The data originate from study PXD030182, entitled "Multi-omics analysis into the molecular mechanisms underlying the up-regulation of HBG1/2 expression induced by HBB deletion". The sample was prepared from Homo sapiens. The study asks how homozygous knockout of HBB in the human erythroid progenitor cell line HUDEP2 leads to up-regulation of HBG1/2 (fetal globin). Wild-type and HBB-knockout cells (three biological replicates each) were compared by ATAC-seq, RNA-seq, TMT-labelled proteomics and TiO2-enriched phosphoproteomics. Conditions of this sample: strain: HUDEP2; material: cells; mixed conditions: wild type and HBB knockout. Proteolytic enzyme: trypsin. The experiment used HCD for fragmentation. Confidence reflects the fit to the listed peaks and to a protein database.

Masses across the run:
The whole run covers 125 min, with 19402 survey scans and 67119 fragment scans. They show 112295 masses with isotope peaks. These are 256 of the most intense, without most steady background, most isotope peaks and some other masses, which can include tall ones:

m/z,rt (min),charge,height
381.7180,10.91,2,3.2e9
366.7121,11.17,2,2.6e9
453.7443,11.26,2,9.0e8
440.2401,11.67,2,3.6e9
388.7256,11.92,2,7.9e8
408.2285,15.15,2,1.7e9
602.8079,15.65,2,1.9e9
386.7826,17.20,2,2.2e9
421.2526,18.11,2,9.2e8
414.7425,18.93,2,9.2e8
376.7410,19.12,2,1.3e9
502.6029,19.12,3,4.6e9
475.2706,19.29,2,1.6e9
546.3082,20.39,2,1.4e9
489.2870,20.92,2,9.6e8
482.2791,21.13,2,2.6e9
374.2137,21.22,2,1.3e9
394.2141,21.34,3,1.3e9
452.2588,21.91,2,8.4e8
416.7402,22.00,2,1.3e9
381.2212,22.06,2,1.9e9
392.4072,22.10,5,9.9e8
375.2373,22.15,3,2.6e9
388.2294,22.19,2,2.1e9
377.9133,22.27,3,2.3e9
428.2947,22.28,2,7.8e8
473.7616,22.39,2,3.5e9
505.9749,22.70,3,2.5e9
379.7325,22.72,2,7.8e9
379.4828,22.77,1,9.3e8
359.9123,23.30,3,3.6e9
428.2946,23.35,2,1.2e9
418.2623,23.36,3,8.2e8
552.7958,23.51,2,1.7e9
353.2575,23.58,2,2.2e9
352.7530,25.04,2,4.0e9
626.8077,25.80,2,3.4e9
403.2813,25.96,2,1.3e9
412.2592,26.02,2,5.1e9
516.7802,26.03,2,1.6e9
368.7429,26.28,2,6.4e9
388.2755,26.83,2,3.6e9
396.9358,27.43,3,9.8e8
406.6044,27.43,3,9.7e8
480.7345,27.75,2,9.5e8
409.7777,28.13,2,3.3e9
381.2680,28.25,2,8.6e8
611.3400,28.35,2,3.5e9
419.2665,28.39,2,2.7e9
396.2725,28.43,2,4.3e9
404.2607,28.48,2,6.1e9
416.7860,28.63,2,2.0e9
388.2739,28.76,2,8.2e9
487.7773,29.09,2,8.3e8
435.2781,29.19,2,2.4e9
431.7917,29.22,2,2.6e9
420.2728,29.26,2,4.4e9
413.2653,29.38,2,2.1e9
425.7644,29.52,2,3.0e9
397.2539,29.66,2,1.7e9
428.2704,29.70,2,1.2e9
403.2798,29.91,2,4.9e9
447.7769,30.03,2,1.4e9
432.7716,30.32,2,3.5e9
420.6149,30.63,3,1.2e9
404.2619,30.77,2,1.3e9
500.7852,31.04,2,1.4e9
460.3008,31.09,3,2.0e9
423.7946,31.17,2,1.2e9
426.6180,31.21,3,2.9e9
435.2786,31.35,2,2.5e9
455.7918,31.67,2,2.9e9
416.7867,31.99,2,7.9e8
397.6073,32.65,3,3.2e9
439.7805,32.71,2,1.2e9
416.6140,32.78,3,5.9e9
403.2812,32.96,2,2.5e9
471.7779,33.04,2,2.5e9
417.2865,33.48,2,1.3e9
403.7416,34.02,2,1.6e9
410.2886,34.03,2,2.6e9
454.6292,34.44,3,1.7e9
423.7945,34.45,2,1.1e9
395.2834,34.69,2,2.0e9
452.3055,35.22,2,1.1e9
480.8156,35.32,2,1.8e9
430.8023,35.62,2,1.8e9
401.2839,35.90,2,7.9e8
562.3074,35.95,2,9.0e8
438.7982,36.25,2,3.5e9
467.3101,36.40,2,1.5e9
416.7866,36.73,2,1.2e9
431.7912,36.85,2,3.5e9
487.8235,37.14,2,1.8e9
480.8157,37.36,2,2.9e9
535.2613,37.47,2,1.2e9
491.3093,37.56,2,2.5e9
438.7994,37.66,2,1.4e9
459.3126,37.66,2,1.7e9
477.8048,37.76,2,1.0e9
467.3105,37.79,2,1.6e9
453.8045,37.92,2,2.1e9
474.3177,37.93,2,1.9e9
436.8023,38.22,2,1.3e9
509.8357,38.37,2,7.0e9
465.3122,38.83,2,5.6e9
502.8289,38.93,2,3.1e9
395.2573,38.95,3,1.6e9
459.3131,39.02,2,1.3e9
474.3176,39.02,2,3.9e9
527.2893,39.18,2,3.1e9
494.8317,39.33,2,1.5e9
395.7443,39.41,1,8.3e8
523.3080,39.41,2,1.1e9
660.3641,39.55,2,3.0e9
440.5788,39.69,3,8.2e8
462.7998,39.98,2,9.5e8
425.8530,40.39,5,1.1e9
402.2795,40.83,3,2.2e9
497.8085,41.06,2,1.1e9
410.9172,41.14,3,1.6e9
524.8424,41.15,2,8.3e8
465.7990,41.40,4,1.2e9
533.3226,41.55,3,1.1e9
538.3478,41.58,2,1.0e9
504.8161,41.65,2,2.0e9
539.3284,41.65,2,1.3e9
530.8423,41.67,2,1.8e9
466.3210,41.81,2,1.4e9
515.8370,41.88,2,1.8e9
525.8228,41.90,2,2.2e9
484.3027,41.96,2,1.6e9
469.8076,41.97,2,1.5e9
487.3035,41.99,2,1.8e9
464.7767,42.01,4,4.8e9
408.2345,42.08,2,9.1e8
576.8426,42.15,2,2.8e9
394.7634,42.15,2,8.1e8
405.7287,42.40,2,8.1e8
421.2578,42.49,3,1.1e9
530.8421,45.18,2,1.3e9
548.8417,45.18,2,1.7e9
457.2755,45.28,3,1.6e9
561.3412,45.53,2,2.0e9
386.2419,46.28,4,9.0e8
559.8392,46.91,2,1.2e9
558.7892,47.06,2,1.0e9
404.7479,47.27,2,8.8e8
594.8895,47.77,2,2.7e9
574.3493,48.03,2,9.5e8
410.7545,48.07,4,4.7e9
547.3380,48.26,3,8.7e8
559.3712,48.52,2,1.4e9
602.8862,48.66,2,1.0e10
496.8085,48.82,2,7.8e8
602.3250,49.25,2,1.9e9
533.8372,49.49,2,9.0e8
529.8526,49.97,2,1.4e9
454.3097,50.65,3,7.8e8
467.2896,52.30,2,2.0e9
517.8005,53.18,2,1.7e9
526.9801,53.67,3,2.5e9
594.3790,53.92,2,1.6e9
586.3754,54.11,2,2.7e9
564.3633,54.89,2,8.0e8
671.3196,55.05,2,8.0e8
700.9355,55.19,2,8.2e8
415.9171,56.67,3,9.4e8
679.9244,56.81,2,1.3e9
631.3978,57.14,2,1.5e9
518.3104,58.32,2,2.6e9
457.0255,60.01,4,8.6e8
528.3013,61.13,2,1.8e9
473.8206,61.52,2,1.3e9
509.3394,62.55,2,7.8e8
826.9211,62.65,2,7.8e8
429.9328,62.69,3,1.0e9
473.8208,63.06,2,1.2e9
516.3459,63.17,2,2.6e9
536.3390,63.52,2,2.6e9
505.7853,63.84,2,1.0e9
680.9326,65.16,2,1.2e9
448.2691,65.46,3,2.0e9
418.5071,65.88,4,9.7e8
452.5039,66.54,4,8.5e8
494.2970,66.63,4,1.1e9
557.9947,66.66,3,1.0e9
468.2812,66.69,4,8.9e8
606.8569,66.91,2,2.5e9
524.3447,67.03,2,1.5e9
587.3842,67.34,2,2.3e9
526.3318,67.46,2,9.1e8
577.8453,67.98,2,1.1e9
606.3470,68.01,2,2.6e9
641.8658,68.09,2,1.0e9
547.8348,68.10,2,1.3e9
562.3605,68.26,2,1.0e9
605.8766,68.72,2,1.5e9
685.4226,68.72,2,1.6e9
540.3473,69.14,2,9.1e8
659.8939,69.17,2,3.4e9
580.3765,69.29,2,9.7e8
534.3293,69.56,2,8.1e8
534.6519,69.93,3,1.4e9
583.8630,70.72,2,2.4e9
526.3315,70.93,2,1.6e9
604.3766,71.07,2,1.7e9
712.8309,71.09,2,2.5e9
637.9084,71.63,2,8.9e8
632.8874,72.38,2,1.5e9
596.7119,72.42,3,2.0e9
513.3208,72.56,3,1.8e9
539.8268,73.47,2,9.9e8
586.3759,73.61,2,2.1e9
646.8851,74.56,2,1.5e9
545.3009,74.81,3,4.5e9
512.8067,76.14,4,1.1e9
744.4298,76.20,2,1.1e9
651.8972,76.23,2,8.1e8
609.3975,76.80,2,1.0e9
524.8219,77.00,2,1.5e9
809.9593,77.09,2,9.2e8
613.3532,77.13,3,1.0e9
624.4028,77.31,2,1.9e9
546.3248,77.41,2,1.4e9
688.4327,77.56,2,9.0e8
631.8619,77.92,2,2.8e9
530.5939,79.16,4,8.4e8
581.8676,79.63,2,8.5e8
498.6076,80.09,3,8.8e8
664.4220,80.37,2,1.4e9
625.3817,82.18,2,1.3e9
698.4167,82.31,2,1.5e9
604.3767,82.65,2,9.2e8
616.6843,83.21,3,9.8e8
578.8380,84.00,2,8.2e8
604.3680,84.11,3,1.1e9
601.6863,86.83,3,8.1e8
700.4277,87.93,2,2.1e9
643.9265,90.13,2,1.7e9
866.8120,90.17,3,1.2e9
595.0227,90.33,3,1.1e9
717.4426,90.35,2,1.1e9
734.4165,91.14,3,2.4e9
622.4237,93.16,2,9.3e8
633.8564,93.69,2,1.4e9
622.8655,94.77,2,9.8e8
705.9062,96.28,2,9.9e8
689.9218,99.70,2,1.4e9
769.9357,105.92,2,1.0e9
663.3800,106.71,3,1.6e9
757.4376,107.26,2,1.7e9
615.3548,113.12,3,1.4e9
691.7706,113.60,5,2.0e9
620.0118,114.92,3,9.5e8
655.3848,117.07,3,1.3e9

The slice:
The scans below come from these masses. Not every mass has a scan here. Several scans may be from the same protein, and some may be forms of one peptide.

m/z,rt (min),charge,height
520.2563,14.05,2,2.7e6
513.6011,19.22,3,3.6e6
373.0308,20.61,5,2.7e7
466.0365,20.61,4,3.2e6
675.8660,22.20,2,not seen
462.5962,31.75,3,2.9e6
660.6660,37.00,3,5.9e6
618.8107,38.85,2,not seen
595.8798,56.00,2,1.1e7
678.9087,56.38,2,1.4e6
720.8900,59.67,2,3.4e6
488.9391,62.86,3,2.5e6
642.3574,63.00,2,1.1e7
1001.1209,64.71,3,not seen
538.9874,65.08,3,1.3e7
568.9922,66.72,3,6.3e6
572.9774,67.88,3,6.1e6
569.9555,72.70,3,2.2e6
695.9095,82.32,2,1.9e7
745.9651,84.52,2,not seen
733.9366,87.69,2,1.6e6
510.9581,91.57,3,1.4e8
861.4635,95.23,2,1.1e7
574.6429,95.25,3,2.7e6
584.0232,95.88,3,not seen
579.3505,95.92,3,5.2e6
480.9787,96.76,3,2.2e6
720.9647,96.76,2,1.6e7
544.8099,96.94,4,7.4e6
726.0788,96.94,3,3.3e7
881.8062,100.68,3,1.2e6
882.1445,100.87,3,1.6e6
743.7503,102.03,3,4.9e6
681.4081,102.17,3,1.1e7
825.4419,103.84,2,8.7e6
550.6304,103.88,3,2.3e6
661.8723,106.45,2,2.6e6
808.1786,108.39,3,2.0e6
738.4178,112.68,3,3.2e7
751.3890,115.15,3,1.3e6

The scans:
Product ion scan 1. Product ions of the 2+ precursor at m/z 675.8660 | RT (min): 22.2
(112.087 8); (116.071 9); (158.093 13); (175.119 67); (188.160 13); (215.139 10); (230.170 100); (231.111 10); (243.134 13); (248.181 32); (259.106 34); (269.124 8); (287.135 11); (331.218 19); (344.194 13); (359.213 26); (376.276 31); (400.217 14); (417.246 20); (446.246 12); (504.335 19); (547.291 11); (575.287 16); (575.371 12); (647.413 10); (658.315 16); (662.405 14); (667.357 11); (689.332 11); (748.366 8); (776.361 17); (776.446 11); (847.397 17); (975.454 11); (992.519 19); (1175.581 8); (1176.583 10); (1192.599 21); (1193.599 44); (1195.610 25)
Potential peptides:
- [TMT6plex]-ESENSAQK[TMT6plex], 99%
From: Queuosine 5'-phosphate N-glycosylase/hydrolase (QNG1, Q5T6V5)
Marked peaks:
tag ion	230.170
internal SAQ-18	269.124
internal SAQ	287.135
a1	331.218
b1	359.213
y1	376.276
b2	446.246
y2	504.335
a3	547.291
b3	575.287
y3	575.371
y4	662.405
p-17(2+)	667.357
b4	689.332
a5	748.366
b5	776.361
y5	776.446
b6	847.397
b7	975.454
y7	992.519

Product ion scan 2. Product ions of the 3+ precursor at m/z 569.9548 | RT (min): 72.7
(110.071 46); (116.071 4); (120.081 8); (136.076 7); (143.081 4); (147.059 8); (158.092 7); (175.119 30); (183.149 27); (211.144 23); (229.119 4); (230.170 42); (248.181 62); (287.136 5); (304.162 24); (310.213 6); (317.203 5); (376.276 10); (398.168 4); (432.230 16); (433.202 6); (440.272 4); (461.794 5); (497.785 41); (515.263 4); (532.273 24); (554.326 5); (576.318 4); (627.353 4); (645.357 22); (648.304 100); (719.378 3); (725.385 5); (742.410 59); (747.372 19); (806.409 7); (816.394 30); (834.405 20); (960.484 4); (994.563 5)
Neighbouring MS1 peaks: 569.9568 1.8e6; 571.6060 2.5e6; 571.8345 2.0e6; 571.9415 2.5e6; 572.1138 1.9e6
Potential peptides:
- [TMT6plex]-SDTDVSMPLVEER selected as M+1, 99%
From: Queuosine 5'-phosphate N-glycosylase/hydrolase (QNG1, Q5T6V5)
Marked peaks:
y1-17	158.092
y1	175.119
internal PL-28	183.149
internal PL	211.144
internal VE	229.119
tag ion	230.170
y2-17	287.136
y2	304.162
internal PLV	310.213
b1	317.203
b2	432.230
y3	433.202
b3-18	515.263
y4	532.273
y5-18	627.353
y5	645.357
b4	648.304
a5	719.378
y6-17	725.385
y6	742.410
b5	747.372
a6	806.409
b6-18	816.394
b6	834.405
y8	960.484

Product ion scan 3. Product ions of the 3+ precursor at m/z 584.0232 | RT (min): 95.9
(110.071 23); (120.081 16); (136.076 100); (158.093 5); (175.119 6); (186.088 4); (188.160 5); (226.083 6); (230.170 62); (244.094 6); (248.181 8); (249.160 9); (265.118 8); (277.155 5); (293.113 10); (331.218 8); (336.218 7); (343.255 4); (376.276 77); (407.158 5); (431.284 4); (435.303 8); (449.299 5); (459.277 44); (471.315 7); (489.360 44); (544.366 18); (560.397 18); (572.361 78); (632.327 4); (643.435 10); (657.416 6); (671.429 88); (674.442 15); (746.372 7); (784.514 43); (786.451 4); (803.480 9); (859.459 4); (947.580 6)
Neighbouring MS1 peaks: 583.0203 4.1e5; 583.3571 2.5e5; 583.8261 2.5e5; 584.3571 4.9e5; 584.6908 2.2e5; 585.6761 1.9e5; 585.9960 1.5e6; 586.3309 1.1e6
Potential peptides:
- [TMT6plex]-TQLVLYENALK[TMT6plex], 99%
From: FH1/FH2 domain-containing protein 1 (FHOD1, Q9Y613)
Marked peaks:
imm. Y	136.076
internal NA-28	158.093
internal NA	186.088
internal EN-18	226.083
tag ion	230.170
internal EN	244.094
internal LY-28	249.160
internal YE-28	265.118
internal LY	277.155
internal YE	293.113
b1	331.218
y1	376.276
internal YEN	407.158
a2	431.284
b2	459.277
y2	489.360
a3	544.366
y3	560.397
b3	572.361
a4	643.435
y4-17	657.416
b4	671.429
y4	674.442
b5	784.514
y5-17	786.451
y5	803.480
b6	947.580

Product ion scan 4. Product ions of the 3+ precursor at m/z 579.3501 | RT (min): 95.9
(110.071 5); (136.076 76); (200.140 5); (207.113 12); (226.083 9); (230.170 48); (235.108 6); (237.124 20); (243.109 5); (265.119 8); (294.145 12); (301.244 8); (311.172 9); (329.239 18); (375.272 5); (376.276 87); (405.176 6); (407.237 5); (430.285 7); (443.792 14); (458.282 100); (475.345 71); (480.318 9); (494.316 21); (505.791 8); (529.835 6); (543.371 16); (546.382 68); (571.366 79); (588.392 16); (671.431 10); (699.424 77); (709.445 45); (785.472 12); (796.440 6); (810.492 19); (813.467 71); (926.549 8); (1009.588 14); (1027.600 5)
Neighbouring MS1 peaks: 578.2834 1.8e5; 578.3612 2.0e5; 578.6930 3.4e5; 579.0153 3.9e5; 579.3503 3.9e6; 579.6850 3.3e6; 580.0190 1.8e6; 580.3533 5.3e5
Potential peptides:
- [TMT6plex]-VEIQNLTYAVK[TMT6plex], 99%
From: Interleukin-1 receptor-associated kinase 3 (IRAK3, Q9Y616)
Marked peaks:
imm. Y	136.076
internal YA-28	207.113
tag ion	230.170
internal YA	235.108
internal TY-28	237.124
internal QN	243.109
internal TY	265.119
a1	301.244
b1	329.239
y1	376.276
a2	430.285
b2	458.282
y2	475.345
a3	543.371
y3	546.382
b3	571.366
a4	671.431
b4	699.424
y4	709.445
a5	785.472
b5-17	796.440
y5	810.492
b5	813.467
b6	926.549
b7-18	1009.588
b7	1027.600

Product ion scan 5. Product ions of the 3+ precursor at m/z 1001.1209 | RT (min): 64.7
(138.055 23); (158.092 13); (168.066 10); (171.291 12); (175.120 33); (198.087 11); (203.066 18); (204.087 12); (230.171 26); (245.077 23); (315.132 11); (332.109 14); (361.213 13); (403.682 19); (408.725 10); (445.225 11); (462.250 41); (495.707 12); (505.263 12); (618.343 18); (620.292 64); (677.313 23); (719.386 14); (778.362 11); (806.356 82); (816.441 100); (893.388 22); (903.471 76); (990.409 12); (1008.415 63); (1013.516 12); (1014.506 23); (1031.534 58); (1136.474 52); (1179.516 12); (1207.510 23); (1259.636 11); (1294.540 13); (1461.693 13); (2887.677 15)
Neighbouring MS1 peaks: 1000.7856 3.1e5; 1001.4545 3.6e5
Potential peptides:
- [+229.1629]-MGSDGESDQASGTSSDEVQSPTGVC[+71.0371]LR selected as M+1, 90%
From: Cyclin-dependent kinase 17 (CDK17, Q00537)
Marked peaks:
y1-17	158.092
y1	175.120
internal SD	203.066
tag ion	230.171
internal DE	245.077
internal DQA	315.132
internal ESD	332.109
b1	361.213
y7(2+)	408.725
y3-17	445.225
y3	462.250
b3	505.263
y5	618.343
b4	620.292
b5	677.313
y6	719.386
a6	778.362
b6	806.356
y7	816.441
b7	893.388
y8	903.471
b8-18	990.409
b8	1008.415
y9-18	1013.516
y9-17	1014.506
y9	1031.534
b9	1136.474
a10	1179.516
b10	1207.510
y11	1259.636
b11	1294.540
y13	1461.693

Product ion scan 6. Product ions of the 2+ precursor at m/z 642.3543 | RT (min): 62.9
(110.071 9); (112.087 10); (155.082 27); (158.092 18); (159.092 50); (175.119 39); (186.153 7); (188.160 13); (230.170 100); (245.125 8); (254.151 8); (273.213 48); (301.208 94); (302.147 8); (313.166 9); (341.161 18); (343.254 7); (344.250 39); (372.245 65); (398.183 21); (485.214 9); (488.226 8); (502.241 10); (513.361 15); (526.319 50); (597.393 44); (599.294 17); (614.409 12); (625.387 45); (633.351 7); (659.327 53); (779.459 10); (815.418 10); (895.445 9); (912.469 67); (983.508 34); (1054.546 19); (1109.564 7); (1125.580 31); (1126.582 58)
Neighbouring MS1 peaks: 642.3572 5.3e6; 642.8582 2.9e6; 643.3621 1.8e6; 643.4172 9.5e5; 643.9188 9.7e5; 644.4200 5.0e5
Potential peptides:
- [TMT6plex]-AAPGVPGWGSR, 90%
From: Rab-interacting lysosomal protein (RILP, Q96NA2)
Marked peaks:
imm. R-17	112.087
internal PG	155.082
y1-17	158.092
imm. W	159.092
y1	175.119
tag ion	230.170
y2-17	245.125
internal PGV	254.151
a1	273.213
b1	301.208
y3-17	302.147
internal PGW	341.161
a2	344.250
b2	372.245
internal PGWG	398.183
internal PGWGS	485.214
y4-17	488.226
b4	526.319
a5	597.393
b5	625.387
p-18(2+)	633.351
y6	659.327
b7	779.459
y8	815.418
y9-17	895.445
y9	912.469
y10	983.508

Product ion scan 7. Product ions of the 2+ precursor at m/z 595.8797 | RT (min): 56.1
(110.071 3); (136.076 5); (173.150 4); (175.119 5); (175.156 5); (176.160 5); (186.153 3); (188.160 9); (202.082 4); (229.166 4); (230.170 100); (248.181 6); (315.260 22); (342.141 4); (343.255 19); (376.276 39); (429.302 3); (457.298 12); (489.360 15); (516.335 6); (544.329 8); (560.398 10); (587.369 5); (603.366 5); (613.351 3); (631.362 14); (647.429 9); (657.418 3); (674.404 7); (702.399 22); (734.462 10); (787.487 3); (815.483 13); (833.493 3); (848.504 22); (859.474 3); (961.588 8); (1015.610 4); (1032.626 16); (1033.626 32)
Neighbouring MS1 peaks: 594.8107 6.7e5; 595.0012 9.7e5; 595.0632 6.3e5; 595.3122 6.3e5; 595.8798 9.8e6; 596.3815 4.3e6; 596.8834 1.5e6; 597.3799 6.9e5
Potential peptides:
- [TMT6plex]-INSSAIK[TMT6plex], 99%
From: Menin (MEN1, O00255)
Marked peaks:
internal NS	202.082
tag ion	230.170
a1	315.260
b1	343.255
y1	376.276
a2	429.302
b2	457.298
y2	489.360
a3	516.335
b3	544.329
y3	560.398
p-17(2+)	587.369
a4	603.366
b4-18	613.351
b4	631.362
y4	647.429
a5	674.404
b5	702.399
y5	734.462
a6	787.487
b6	815.483
y6	848.504

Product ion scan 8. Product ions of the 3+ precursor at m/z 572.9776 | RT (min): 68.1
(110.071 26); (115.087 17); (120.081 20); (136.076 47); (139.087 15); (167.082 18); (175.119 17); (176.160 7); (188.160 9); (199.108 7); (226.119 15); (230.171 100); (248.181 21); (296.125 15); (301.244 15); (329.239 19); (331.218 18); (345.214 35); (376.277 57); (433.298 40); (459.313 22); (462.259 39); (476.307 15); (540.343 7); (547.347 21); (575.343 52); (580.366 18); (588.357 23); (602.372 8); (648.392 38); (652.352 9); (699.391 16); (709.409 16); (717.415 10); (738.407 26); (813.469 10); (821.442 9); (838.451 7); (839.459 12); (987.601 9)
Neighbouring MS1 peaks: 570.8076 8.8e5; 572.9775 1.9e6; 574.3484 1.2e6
Potential peptides: unassigned

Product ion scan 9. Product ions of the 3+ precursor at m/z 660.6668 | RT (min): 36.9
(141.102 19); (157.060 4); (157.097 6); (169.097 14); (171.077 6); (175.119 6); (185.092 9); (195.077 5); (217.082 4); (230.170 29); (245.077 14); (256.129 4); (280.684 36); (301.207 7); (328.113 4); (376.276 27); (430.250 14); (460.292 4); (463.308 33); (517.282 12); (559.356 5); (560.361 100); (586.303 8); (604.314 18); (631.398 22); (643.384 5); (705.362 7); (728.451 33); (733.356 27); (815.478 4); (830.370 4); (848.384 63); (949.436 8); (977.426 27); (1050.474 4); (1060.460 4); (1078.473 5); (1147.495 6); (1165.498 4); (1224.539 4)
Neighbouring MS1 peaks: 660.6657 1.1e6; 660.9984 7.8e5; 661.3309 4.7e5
Potential peptides:
- [TMT6plex]-AESSEDETSSPAPSK[TMT6plex], 99%
From: Rab-interacting lysosomal protein (RILP, Q96NA2)
Marked peaks:
internal PA-28	141.102
internal SP-28	157.097
internal PA	169.097
internal SP	185.092
internal ES	217.082
tag ion	230.170
internal ED	245.077
internal SPA	256.129
y3(2+)	280.684
b1	301.207
y1	376.276
b2	430.250
y2	463.308
b3	517.282
y3	560.361
b4-18	586.303
b4	604.314
y4	631.398
a5	705.362
y5	728.451
b5	733.356
y6	815.478
b6-18	830.370
b6	848.384
a7	949.436
b7	977.426
a8	1050.474
b8-18	1060.460
b8	1078.473
b9-18	1147.495
b9	1165.498

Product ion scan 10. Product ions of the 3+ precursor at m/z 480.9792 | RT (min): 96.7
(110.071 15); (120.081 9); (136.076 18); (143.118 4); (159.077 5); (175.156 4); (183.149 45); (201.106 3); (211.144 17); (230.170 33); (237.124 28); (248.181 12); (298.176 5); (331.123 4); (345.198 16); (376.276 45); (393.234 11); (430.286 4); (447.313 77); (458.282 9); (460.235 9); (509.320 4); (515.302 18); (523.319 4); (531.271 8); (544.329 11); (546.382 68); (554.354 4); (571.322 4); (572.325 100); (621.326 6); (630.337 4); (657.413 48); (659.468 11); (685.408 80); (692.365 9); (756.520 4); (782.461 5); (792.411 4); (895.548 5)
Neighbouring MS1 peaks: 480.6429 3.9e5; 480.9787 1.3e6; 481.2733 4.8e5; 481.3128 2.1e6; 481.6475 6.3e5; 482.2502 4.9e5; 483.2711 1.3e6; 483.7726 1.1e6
Potential peptides:
- [TMT6plex]-DLGGLPIVAK[TMT6plex], 99%
From: Armadillo repeat-containing X-linked protein 3 (ARMCX3, Q9UH62)
Marked peaks:
internal LP-28	183.149
internal LP	211.144
tag ion	230.170
b1	345.198
y1	376.276
a2	430.286
y2	447.313
b2	458.282
b3	515.302
a4	544.329
y3	546.382
b4	572.325
a5	657.413
y4	659.468
b5	685.408
y5	756.520
b6	782.461
b7	895.548

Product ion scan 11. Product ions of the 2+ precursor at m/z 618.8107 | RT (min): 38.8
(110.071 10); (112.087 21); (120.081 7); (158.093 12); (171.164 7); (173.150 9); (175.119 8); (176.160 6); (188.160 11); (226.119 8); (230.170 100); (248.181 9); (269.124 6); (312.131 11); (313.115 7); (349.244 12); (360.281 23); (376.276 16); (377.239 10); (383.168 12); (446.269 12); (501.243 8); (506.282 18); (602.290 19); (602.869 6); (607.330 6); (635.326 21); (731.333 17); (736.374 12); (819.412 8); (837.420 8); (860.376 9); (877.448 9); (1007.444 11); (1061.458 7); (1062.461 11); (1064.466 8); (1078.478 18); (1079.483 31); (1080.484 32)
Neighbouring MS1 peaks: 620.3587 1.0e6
Potential peptides:
- [TMT6plex]-FEETTAD[Dehydrated]GR, 85%
From: Fatty acid-binding protein 5 (FABP5, Q01469)
Marked peaks:
imm. R-17	112.087
imm. F	120.081
y1-17	158.093
y1	175.119
tag ion	230.170
y3-17	312.131
a1	349.244
b1	377.239
y4-17	383.168
y5	501.243
b2	506.282
y6	602.290
a3	607.330
b3	635.326
y7	731.333
b4	736.374
b5-18	819.412
b5	837.420
y8	860.376

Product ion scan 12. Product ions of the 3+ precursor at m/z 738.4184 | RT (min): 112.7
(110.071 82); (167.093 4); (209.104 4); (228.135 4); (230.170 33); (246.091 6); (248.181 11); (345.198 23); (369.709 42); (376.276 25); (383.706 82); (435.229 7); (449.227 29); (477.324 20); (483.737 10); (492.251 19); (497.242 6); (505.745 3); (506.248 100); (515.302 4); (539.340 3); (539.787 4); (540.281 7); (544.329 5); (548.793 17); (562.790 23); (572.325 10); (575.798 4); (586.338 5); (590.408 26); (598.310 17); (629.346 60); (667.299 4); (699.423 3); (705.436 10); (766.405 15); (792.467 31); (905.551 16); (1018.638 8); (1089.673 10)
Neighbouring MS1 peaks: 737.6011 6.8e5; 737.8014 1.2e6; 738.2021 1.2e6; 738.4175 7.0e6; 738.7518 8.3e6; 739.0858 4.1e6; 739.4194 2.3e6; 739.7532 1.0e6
Potential peptides:
- [TMT6plex]-N[Deamidated]GGLGHMNIALLSDLTK[TMT6plex], 98%
From: Thioredoxin-dependent peroxide reductase, mitochondrial (PRDX3, P30048)
Marked peaks:
imm. H	110.071
internal NI	228.135
tag ion	230.170
internal MN	246.091
b1	345.198
y1	376.276
b6(2+)	383.706
b7(2+)	449.227
y2	477.324
b8-18(2+)	497.242
b8(2+)	506.248
a4	544.329
b9(2+)	562.790
b4	572.325
y3	590.408
b10(2+)	598.310
b5	629.346
y4	705.436
b6	766.405
y5	792.467
y6	905.551
y7	1018.638
y8	1089.673

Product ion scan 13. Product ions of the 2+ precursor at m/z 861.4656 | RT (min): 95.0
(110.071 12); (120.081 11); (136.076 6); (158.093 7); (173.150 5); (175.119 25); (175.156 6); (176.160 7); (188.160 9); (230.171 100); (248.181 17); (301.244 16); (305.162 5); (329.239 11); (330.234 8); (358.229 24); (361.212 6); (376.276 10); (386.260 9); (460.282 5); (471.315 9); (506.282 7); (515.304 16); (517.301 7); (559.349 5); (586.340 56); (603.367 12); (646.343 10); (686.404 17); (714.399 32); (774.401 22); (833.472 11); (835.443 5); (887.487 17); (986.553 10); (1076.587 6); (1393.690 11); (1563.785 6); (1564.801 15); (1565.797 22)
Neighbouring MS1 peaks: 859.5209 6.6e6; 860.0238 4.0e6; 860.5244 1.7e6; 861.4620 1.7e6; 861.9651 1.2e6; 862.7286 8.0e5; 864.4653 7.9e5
Potential peptides:
- [TMT6plex]-VGMEQLVQNATFR, 99%
From: FH1/FH2 domain-containing protein 1 (FHOD1, Q9Y613)
Marked peaks:
imm. F	120.081
y1-17	158.093
y1	175.119
tag ion	230.171
a1	301.244
y2-17	305.162
b1	329.239
b2	386.260
b3	517.301
b4	646.343
b5	774.401
y7	835.443
b6	887.487
b7	986.553
y9	1076.587
y12	1393.690

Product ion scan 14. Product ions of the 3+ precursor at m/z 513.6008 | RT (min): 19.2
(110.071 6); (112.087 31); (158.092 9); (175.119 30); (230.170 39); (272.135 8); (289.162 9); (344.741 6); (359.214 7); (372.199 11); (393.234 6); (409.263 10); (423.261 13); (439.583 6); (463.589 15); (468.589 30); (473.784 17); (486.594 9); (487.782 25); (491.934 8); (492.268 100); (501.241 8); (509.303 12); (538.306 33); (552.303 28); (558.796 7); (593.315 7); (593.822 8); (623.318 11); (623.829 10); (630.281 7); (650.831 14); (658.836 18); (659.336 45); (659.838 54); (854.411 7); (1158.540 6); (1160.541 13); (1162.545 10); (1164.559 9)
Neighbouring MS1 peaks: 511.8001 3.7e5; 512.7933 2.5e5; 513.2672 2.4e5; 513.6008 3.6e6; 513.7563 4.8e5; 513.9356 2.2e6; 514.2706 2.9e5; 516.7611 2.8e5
Potential peptides:
- [TMT6plex]-EK[TMT6plex]EEEM[Oxidation]NR, 99%
From: WD repeat-containing protein 70 (WDR70, Q9NW82)
Marked peaks:
imm. R-17	112.087
y1-17	158.092
y1	175.119
tag ion	230.170
y2-17	272.135
y2	289.162
b1	359.214
y3-64	372.199
b3(2+)	423.261
b4(2+)	487.782
p-64(3+)	492.268
y4-64	501.241
b5(2+)	552.303
y5-64	630.281

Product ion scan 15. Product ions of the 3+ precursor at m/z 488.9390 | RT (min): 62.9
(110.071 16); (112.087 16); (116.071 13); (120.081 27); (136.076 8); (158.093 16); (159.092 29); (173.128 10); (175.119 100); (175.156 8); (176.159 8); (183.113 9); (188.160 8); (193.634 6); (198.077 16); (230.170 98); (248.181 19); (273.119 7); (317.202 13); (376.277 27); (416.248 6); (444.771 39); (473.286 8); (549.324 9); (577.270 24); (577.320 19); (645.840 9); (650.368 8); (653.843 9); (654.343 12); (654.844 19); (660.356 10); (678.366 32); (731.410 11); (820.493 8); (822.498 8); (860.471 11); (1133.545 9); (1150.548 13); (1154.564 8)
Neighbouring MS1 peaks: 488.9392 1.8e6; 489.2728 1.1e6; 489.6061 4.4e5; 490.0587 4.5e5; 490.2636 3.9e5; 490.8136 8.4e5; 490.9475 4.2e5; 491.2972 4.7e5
Potential peptides:
- [TMT6plex]-WK[TMT6plex]DTWDR, 90%
From: Myotubularin-related protein 5 (SBF1, O95248)
Marked peaks:
imm. R-17	112.087
y1-17	158.093
imm. W	159.092
y1	175.119
tag ion	230.170
y2-17	273.119
b1	416.248
b3(2+)	444.771
y4	577.270
b6(2+)	645.840

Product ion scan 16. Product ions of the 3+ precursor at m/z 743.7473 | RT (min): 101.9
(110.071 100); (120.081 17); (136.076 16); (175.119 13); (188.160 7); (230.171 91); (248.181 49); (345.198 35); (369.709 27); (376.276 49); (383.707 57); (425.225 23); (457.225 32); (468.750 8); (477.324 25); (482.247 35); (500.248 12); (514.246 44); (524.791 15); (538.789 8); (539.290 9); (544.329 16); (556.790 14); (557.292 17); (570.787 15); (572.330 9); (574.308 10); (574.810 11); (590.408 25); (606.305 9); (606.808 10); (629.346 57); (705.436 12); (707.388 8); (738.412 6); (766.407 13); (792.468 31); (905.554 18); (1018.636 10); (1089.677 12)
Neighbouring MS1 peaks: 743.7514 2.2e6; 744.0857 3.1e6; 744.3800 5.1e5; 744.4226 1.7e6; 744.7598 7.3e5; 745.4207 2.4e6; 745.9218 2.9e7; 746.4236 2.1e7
Compared with scan 12, the neutral mass is about 15.99 Da heavier. The peaks in common include that scan's y1, y2, y3, y4, y5, y6, y7 and y8. Shifted by that mass, divided by the ion's charge: scan 12's b7(2+) to 457.225, b8(2+) to 514.246, b9(2+) to 570.787, b10(2+) to 606.305.
Potential peptides:
- [TMT6plex]-N[Deamidated]GGLGHM[Oxidation]NIALLSDLTK[TMT6plex], 99%
From: Thioredoxin-dependent peroxide reductase, mitochondrial (PRDX3, P30048)
Marked peaks:
imm. H	110.071
tag ion	230.171
b1	345.198
y1	376.276
b6(2+)	383.707
b7(2+)	457.225
y2	477.324
b8(2+)	514.246
a4	544.329
b9(2+)	570.787
b4	572.330
y3	590.408
b10(2+)	606.305
b10(2+)+i	606.808
b5	629.346
y4	705.436
a6	738.412
b6	766.407
y5	792.468
y6	905.554
y7	1018.636
y8	1089.677

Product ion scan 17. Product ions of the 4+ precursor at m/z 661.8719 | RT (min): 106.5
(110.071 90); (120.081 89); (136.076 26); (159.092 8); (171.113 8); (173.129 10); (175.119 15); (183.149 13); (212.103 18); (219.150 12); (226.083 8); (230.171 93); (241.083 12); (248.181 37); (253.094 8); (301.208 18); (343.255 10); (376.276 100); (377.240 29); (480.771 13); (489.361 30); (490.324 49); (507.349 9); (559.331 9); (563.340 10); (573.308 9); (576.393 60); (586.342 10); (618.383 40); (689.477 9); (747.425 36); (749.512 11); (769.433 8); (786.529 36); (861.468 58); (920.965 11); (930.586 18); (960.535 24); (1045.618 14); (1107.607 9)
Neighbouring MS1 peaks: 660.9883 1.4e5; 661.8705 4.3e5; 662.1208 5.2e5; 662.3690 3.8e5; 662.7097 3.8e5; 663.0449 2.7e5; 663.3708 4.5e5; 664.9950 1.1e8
Potential peptides: no peptide assigned

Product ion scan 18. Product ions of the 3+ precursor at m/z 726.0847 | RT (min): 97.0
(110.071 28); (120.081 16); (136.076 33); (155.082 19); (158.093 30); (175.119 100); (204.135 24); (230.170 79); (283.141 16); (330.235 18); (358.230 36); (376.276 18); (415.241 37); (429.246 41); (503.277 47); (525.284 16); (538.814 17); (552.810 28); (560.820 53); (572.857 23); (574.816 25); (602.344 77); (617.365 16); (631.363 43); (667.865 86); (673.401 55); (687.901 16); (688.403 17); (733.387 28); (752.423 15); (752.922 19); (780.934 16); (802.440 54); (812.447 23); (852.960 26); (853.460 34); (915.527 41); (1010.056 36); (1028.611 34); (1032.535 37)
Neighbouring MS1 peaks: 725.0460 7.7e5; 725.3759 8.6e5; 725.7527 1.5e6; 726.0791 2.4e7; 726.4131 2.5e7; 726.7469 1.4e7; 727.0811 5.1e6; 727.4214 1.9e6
Potential peptides:
- [TMT6plex]-QISRDYGVLLEGSGLALR, 99%
From: Thioredoxin-dependent peroxide reductase, mitochondrial (PRDX3, P30048)
Marked peaks:
imm. Y	136.076
y1-17	158.093
y1	175.119
tag ion	230.170
a1	330.235
b1	358.230
b5(2+)	415.241
b7(2+)	525.284
b8(2+)	574.816
b9(2+)	631.363
y7	673.401
b10(2+)	687.901
b10(2+)+i	688.403
b11(2+)	752.423
b11(2+)+i	752.922
b12(2+)	780.934
y8	802.440
b5-17	812.447
b14(2+)	852.960
y16(2+)	853.460
y9	915.527
y10	1028.611
b7-17	1032.535

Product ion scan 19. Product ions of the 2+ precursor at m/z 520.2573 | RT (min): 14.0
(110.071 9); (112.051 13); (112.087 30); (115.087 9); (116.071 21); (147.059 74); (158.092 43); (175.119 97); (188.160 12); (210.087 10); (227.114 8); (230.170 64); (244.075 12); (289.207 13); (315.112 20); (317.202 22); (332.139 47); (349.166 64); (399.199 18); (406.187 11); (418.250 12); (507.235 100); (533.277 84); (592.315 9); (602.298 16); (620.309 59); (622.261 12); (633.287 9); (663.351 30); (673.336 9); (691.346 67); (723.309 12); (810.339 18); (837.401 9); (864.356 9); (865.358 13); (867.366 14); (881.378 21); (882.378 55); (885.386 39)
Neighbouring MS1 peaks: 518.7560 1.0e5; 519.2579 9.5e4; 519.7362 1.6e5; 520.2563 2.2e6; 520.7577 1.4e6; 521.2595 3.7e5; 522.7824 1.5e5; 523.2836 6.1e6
Potential peptides:
- [+229.1629]-STGTDC[+71.0371]R, 60%
From: Terminal uridylyltransferase 4 (TUT4, Q5TAX3), if the peptide is right
Marked peaks:
imm. R-17	112.087
y1-17	158.092
y1	175.119
tag ion	230.170
a1	289.207
b1	317.202
y2-17	332.139
y2	349.166
b2	418.250
y5	622.261
a5	663.351
b5-18	673.336
b5	691.346
y6	723.309

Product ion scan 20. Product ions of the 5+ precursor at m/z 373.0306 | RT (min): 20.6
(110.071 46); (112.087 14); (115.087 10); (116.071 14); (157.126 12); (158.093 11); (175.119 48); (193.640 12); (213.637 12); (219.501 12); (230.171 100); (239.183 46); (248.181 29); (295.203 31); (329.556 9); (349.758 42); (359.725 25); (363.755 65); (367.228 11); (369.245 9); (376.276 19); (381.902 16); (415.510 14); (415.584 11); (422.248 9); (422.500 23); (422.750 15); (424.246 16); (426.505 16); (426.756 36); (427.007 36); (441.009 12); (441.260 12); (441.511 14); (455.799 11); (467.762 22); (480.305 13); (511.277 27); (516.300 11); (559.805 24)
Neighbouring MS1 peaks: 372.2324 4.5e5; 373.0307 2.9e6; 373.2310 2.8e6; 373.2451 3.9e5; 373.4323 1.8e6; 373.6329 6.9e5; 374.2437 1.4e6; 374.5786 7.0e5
Potential peptides:
- [TMT6plex]-RK[TMT6plex]PSSEEGK[TMT6plex]R, 95%
From: FH1/FH2 domain-containing protein 1 (FHOD1, Q9Y613)
Marked peaks:
imm. R-17	112.087
y1-17	158.093
y1	175.119
b1(2+)	193.640
tag ion	230.171
y3(2+)	295.203
y4(2+)	359.725
b2-17(2+)	363.755
b6(3+)	381.902
y5(2+)	424.246
b4-17(2+)	455.799
y6(2+)	467.762
y7(2+)	511.277
y8(2+)	559.805

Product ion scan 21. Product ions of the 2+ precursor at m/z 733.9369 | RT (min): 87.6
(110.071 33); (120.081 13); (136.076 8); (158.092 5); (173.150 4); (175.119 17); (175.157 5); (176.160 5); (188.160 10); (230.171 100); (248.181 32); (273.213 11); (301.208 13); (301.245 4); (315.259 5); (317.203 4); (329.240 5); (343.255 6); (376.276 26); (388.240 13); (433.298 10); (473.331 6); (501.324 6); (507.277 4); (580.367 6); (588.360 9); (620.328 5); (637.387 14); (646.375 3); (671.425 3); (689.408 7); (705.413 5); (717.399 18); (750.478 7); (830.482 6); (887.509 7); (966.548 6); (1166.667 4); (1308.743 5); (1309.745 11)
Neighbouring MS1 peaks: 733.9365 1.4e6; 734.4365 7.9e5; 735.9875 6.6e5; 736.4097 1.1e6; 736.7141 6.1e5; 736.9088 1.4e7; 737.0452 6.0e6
Potential peptides:
- [TMT6plex]-ASLSEIGFGK[TMT6plex], 99%
From: Cyclin-dependent kinase 17 (CDK17, Q00537)
Marked peaks:
imm. F	120.081
tag ion	230.171
a1	273.213
b1	301.208
y1	376.276
b2	388.240
y2	433.298
a3	473.331
b3	501.324
y3	580.367
b4	588.360
y4	637.387
a5	689.408
b5	717.399
y5	750.478
b6	830.482
b7	887.509
y7	966.548
y9	1166.667

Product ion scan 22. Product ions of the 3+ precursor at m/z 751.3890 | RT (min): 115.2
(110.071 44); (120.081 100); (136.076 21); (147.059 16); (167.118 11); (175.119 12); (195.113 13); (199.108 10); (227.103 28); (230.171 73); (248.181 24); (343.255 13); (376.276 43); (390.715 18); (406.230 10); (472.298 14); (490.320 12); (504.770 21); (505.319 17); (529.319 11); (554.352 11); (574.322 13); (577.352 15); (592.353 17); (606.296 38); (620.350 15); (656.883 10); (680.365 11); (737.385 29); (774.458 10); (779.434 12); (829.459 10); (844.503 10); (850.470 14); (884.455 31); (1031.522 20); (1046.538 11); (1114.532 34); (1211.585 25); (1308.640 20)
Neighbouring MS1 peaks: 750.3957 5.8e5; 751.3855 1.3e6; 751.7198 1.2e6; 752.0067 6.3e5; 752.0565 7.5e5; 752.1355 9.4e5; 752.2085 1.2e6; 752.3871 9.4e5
Potential peptides:
- [+229.1629]-GIC[+71.0371]YFFIEVEC[+71.0371]SNK[+229.1629], 90%
From: Cytosolic non-specific dipeptidase (CNDP2, Q96KP4)
Marked peaks:
imm. F	120.081
imm. Y	136.076
tag ion	230.171
y1	376.276
y2	490.320
b3	574.322
y3	577.352
b4	737.385
b5	884.455
b6	1031.522

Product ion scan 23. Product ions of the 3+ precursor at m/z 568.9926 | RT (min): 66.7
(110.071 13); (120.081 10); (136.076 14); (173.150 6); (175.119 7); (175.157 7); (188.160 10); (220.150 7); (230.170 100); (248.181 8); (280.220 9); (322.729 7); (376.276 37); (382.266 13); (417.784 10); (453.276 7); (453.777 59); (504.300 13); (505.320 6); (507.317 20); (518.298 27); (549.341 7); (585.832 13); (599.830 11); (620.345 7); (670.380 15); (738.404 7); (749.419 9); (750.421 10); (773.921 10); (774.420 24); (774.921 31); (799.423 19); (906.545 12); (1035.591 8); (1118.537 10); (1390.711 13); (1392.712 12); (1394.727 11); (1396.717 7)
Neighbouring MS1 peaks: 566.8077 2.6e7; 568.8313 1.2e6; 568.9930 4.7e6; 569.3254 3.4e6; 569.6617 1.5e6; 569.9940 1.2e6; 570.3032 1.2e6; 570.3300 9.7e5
Potential peptides:
- [TMT6plex]-K[TMT6plex]GFDEYMK[TMT6plex], 99%
From: Fatty acid-binding protein 5 (FABP5, Q01469)
Marked peaks:
imm. F	120.081
imm. Y	136.076
tag ion	230.170
b2(2+)	322.729
y1	376.276
b4(2+)	453.777
y2	507.317
b5(2+)	518.298
b6(2+)	599.830
y3	670.380
y4	799.423
b4	906.545
b5	1035.591
y7	1118.537

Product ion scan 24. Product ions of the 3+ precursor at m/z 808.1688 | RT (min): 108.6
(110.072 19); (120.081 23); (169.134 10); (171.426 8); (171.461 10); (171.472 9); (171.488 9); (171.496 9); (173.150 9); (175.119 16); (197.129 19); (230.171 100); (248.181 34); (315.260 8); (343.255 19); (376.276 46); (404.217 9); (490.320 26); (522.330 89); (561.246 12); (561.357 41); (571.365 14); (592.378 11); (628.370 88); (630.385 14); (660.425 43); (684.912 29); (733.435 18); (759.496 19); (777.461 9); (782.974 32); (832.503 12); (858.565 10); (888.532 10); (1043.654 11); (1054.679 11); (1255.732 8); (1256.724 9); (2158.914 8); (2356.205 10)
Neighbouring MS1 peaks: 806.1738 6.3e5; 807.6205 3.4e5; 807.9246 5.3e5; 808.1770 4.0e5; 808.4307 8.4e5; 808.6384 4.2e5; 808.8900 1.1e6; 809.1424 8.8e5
Potential peptides:
- [TMT6plex]-LLDK[TMT6plex]DPDLPVVVVANK[TMT6plex], 99%
From: ADP-ribosylation factor-like protein 10 (ARL10, Q8N8L6)
Marked peaks:
internal PV-28	169.134
internal PV	197.129
tag ion	230.171
a1	315.260
b1	343.255
y1	376.276
y2	490.320
b5(2+)	522.330
y3	561.357
b3	571.365
b7(2+)	628.370
y4	660.425
b8(2+)	684.912
b9(2+)	733.435
y5	759.496
b10(2+)	782.974
b11(2+)	832.503
y6	858.565
b5	1043.654
y8	1054.679
b7	1255.732
b7+i	1256.724

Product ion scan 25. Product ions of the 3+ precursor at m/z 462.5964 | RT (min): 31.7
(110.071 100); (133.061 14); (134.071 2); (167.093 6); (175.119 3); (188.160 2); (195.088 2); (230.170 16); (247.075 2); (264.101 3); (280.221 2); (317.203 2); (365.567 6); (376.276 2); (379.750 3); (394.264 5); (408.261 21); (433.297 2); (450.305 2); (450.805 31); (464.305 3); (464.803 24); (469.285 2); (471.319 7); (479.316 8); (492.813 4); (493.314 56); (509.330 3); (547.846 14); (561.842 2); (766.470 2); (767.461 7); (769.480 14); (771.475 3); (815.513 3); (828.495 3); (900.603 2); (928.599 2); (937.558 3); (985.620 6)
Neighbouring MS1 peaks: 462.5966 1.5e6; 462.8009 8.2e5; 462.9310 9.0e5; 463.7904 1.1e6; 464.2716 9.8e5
Potential peptides:
- [TMT6plex]-K[TMT6plex]NGGLGHMN, 99%
From: Thioredoxin-dependent peroxide reductase, mitochondrial (PRDX3, P30048)
Marked peaks:
imm. H	110.071
y1	133.061
internal GH-28	167.093
internal GH	195.088
tag ion	230.170
y2-17	247.075
y2	264.101
b3(2+)	379.750
b4(2+)	408.261
b5(2+)	464.803
b6(2+)	493.314
b7(2+)	561.842
b4	815.513
a5	900.603
b5	928.599
b6	985.620

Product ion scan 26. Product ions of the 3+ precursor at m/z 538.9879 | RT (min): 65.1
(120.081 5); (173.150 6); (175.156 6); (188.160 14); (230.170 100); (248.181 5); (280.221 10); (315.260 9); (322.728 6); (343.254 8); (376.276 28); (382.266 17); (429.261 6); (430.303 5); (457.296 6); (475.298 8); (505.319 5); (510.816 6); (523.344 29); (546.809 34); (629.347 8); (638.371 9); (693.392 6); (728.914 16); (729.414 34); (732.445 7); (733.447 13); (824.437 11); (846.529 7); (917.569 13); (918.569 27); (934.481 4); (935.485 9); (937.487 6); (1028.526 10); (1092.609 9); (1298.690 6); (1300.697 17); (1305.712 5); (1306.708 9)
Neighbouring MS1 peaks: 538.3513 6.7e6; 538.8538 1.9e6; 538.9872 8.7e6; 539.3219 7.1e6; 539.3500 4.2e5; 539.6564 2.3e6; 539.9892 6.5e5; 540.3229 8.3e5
Potential peptides:
- [TMT6plex]-K[TMT6plex]GFGEDFK[TMT6plex], 99%
From: Beta-hexosaminidase subunit alpha (HEXA, P06865)
Marked peaks:
imm. F	120.081
tag ion	230.170
b2(2+)	322.728
y1	376.276
y2	523.344
b6(2+)	546.809
y3	638.371
y5	824.437
y7	1028.526
b6	1092.609

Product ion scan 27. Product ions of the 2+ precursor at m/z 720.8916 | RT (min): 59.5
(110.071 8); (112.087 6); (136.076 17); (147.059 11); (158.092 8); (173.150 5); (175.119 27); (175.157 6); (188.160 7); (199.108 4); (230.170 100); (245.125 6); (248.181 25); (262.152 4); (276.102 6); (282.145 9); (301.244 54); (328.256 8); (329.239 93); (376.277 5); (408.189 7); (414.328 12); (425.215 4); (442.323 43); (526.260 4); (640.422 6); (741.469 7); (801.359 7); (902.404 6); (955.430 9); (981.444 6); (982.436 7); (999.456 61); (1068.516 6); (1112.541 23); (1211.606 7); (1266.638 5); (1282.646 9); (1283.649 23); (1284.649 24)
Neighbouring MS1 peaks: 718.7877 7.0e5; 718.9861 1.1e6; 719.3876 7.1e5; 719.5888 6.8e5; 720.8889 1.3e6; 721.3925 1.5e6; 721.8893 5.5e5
Potential peptides:
- [+229.1629]-VIPTTC[+71.0371]TYSR, 90%
From: WD repeat-containing protein 70 (WDR70, Q9NW82)
Marked peaks:
imm. R-17	112.087
imm. Y	136.076
y1-17	158.092
y1	175.119
internal PT	199.108
tag ion	230.170
y2-17	245.125
y2	262.152
internal TC[+71.0371]	276.102
a1	301.244
b1	329.239
y3-17	408.189
a2	414.328
y3	425.215
b2	442.323
y4	526.260
b4	640.422
b5	741.469
y6	801.359
y7	902.404
y8-18	981.444
y8-17	982.436
y8	999.456
y9	1112.541

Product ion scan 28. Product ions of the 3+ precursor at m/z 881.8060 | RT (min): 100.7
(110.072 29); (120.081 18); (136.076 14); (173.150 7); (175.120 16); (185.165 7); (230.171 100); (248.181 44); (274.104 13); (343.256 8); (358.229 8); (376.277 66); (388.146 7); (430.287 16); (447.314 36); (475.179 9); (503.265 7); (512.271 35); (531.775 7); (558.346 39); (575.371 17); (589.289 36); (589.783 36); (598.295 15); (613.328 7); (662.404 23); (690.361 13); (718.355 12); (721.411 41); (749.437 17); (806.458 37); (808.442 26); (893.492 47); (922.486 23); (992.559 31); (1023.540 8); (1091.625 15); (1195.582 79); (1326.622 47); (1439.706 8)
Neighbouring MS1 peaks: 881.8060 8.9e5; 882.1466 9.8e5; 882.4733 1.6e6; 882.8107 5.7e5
Potential peptides:
- [TMT6plex]-SLQYSNTGDMILVVSGSSQAK[TMT6plex], 99%
From: WD repeat-containing protein 70 (WDR70, Q9NW82)
Marked peaks:
imm. Y	136.076
tag ion	230.171
internal TGD	274.104
y1	376.277
internal NTGD	388.146
b2	430.287
y2	447.314
b3	558.346
y3	575.371
y4	662.404
b4	721.411
y5	749.437
y6	806.458
b5	808.442
y7	893.492
b6	922.486
y8	992.559
b7	1023.540
y9	1091.625
b9	1195.582
b10	1326.622
b11	1439.706

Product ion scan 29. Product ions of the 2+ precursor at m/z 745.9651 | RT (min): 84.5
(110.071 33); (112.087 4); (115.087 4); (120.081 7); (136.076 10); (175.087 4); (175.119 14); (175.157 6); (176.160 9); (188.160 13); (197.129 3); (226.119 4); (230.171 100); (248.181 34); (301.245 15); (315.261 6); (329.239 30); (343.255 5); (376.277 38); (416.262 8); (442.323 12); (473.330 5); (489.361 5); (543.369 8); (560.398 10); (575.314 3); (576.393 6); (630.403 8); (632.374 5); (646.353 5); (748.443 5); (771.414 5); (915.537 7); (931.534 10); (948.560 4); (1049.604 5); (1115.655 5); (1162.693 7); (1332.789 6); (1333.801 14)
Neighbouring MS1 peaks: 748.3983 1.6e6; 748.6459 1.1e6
Potential peptides:
- [TMT6plex]-VLSTSPTISK[TMT6plex], 80%
- [TMT6plex]-VLTSSPTISK[TMT6plex], 15%
The order of two neighbouring residues is in doubt.
From: IQ domain-containing protein E (IQCE, Q6IPM2), if the peptide is right
Marked peaks under the best match:
tag ion	230.171
a1	301.245
b1	329.239
y1	376.277
b2	442.323
y3	576.393
b4	630.403
b7	915.537
y8	1049.604
b9	1115.655
y9	1162.693

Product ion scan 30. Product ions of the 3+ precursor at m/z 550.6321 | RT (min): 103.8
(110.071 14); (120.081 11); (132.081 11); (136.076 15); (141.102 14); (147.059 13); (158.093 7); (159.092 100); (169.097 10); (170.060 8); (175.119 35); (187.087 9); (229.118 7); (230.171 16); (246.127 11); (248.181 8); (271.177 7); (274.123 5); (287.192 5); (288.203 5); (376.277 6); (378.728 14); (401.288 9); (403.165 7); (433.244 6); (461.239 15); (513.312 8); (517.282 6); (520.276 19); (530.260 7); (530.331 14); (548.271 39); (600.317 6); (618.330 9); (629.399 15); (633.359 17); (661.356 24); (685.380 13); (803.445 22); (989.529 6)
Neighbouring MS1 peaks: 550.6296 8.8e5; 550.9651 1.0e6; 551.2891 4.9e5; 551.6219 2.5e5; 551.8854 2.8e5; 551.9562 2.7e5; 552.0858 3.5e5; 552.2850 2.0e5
Potential peptides:
- [+229.1629]-GC[+71.0371]SLWC[+71.0371]VELIR, 90%
From: Queuosine 5'-phosphate N-glycosylase/hydrolase (QNG1, Q5T6V5)
Marked peaks:
y1-17	158.093
imm. W	159.092
y1	175.119
internal VE	229.118
tag ion	230.171
internal C[+71.0371]V-28	246.127
y2-17	271.177
internal C[+71.0371]V	274.123
b1	287.192
y2	288.203
y3	401.288
internal C[+71.0371]VE	403.165
a2	433.244
b2	461.239
a3	520.276
b3-18	530.260
y4	530.331
b3	548.271
y5	629.399
a4	633.359
b4	661.356
y6	803.445
y7	989.529

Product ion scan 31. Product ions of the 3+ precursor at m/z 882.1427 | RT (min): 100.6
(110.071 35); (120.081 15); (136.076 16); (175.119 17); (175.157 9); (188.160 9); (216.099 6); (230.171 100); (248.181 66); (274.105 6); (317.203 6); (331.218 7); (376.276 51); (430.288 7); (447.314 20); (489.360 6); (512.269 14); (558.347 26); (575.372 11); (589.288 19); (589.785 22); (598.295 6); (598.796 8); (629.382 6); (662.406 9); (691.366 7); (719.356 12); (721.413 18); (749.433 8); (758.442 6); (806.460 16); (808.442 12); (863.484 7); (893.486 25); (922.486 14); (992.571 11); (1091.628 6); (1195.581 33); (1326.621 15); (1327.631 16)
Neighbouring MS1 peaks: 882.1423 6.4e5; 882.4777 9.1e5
Potential peptides:
- [TMT6plex]-SLQYSNTGDMILVVSGSSQAK[TMT6plex] selected as M+1, 99%
From: WD repeat-containing protein 70 (WDR70, Q9NW82)
Marked peaks:
imm. Y	136.076
internal NT	216.099
tag ion	230.171
internal TGD	274.105
b1	317.203
y1	376.276
b2	430.288
y2	447.314
b3	558.347
y3	575.372
y4	662.406
b4	721.413
y5	749.433
y6	806.460
b5	808.442
y7	893.486
b6	922.486
y9	1091.628
b9	1195.581
b10	1326.621
b10+i	1327.631

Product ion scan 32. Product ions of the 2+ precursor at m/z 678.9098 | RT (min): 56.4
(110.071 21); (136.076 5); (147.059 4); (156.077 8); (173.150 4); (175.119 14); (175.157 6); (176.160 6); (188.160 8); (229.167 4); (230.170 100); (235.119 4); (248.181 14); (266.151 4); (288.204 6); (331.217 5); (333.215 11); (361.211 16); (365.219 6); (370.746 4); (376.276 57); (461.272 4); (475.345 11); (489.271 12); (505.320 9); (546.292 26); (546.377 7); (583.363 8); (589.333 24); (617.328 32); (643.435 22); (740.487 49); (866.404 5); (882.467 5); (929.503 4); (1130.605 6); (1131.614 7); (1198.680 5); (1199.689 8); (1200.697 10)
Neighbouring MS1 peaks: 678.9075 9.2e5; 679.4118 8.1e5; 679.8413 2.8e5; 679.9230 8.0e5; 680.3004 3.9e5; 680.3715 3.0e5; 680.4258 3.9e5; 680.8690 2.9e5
Potential peptides:
- [TMT6plex]-MQGAPPAVK[TMT6plex], 99%
From: Myotubularin-related protein 5 (SBF1, O95248)
Marked peaks:
tag ion	230.170
internal APP	266.151
a1	333.215
b1	361.211
internal PPAV	365.219
y5(2+)	370.746
y1	376.276
a2	461.272
y2	475.345
b2	489.271
b3	546.292
y3	546.377
a4	589.333
b4	617.328
y4	643.435
y5	740.487
b7	882.467

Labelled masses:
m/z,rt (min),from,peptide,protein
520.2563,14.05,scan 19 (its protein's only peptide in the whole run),[+229.1629]-STGTDC[+71.0371]R (uncertain),"TUT4, if the peptide is right (rests on one peptide)"
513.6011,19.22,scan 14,[TMT6plex]-EK[TMT6plex]EEEM[Oxidation]NR,WDR70
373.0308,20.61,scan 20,[TMT6plex]-RK[TMT6plex]PSSEEGK[TMT6plex]R,FHOD1
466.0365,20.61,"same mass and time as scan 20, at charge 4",[TMT6plex]-RK[TMT6plex]PSSEEGK[TMT6plex]R,FHOD1
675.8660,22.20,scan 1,[TMT6plex]-ESENSAQK[TMT6plex],QNG1
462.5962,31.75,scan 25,[TMT6plex]-K[TMT6plex]NGGLGHMN,PRDX3
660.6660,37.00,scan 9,[TMT6plex]-AESSEDETSSPAPSK[TMT6plex],RILP
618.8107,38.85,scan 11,[TMT6plex]-FEETTAD[Dehydrated]GR,FABP5
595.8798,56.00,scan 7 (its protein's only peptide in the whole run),[TMT6plex]-INSSAIK[TMT6plex],MEN1 (rests on one peptide)
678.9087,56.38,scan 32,[TMT6plex]-MQGAPPAVK[TMT6plex],SBF1
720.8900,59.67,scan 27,[+229.1629]-VIPTTC[+71.0371]TYSR,WDR70
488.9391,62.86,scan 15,[TMT6plex]-WK[TMT6plex]DTWDR,SBF1
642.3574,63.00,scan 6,[TMT6plex]-AAPGVPGWGSR,RILP
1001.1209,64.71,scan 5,[+229.1629]-MGSDGESDQASGTSSDEVQSPTGVC[+71.0371]LR selected as M+1,CDK17
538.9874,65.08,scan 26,[TMT6plex]-K[TMT6plex]GFGEDFK[TMT6plex],HEXA
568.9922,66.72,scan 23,[TMT6plex]-K[TMT6plex]GFDEYMK[TMT6plex],FABP5
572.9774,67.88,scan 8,not assigned,-
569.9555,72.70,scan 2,[TMT6plex]-SDTDVSMPLVEER selected as M+1,QNG1
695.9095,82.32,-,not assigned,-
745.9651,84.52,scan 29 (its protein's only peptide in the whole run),[TMT6plex]-VLSTSPTISK[TMT6plex] (uncertain),"IQCE, if the peptide is right (rests on one peptide)"
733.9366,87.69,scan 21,[TMT6plex]-ASLSEIGFGK[TMT6plex],CDK17
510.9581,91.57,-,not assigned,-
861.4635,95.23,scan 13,[TMT6plex]-VGMEQLVQNATFR,FHOD1
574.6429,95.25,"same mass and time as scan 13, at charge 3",[TMT6plex]-VGMEQLVQNATFR,FHOD1
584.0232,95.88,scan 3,[TMT6plex]-TQLVLYENALK[TMT6plex],FHOD1
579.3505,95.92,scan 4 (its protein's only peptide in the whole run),[TMT6plex]-VEIQNLTYAVK[TMT6plex],IRAK3 (rests on one peptide)
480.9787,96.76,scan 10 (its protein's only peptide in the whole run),[TMT6plex]-DLGGLPIVAK[TMT6plex],ARMCX3 (rests on one peptide)
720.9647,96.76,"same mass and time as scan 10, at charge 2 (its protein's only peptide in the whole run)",[TMT6plex]-DLGGLPIVAK[TMT6plex],ARMCX3 (rests on one peptide)
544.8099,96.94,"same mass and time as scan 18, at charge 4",[TMT6plex]-QISRDYGVLLEGSGLALR,PRDX3
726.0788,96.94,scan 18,[TMT6plex]-QISRDYGVLLEGSGLALR,PRDX3
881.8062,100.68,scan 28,[TMT6plex]-SLQYSNTGDMILVVSGSSQAK[TMT6plex],WDR70
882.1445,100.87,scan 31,[TMT6plex]-SLQYSNTGDMILVVSGSSQAK[TMT6plex] selected as M+1,WDR70
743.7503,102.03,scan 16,[TMT6plex]-N[Deamidated]GGLGHM[Oxidation]NIALLSDLTK[TMT6plex],PRDX3
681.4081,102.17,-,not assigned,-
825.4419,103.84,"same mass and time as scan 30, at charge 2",[+229.1629]-GC[+71.0371]SLWC[+71.0371]VELIR,QNG1
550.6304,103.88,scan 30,[+229.1629]-GC[+71.0371]SLWC[+71.0371]VELIR,QNG1
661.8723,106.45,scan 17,not assigned,-
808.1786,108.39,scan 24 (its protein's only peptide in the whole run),[TMT6plex]-LLDK[TMT6plex]DPDLPVVVVANK[TMT6plex],ARL10 (rests on one peptide)
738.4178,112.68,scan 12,[TMT6plex]-N[Deamidated]GGLGHMNIALLSDLTK[TMT6plex],PRDX3
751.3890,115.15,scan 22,[+229.1629]-GIC[+71.0371]YFFIEVEC[+71.0371]SNK[+229.1629],CNDP2

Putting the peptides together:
- Scans 1, 2 and 30: 3 peptides of Queuosine 5'-phosphate N-glycosylase/hydrolase (QNG1, Q5T6V5). These scans cover residues 136-148, 173-180 and 280-290 of its 341 residues.
- Scans 3, 13 and 20: 3 peptides of FH1/FH2 domain-containing protein 1 (FHOD1, Q9Y613). These scans cover residues 325-335, 354-363 and 806-818 of its 1164 residues.
- Scans 5 and 21: 2 peptides of Cyclin-dependent kinase 17 (CDK17, Q00537). These scans cover residues 103-129 and 179-188 of its 523 residues.
- Scans 6 and 9: 2 peptides of Rab-interacting lysosomal protein (RILP, Q96NA2). These scans cover residues 6-16 and 352-366 of its 401 residues.
- Scans 11 and 23: 2 peptides of Fatty acid-binding protein 5 (FABP5, Q01469). These scans cover residues 17-24 and 73-81 of its 135 residues.
- Scans 12, 16, 18 and 25: 3 peptides of Thioredoxin-dependent peroxide reductase, mitochondrial (PRDX3, P30048). These scans cover residues 149-184 of its 256 residues.
- Scans 14, 27, 28 and 31: 3 peptides of WD repeat-containing protein 70 (WDR70, Q9NW82). These scans cover residues 62-69, 234-254 and 333-342 of its 654 residues.
- Scans 15 and 32: 2 peptides of Myotubularin-related protein 5 (SBF1, O95248). These scans cover residues 525-533 and 1672-1678 of its 1868 residues.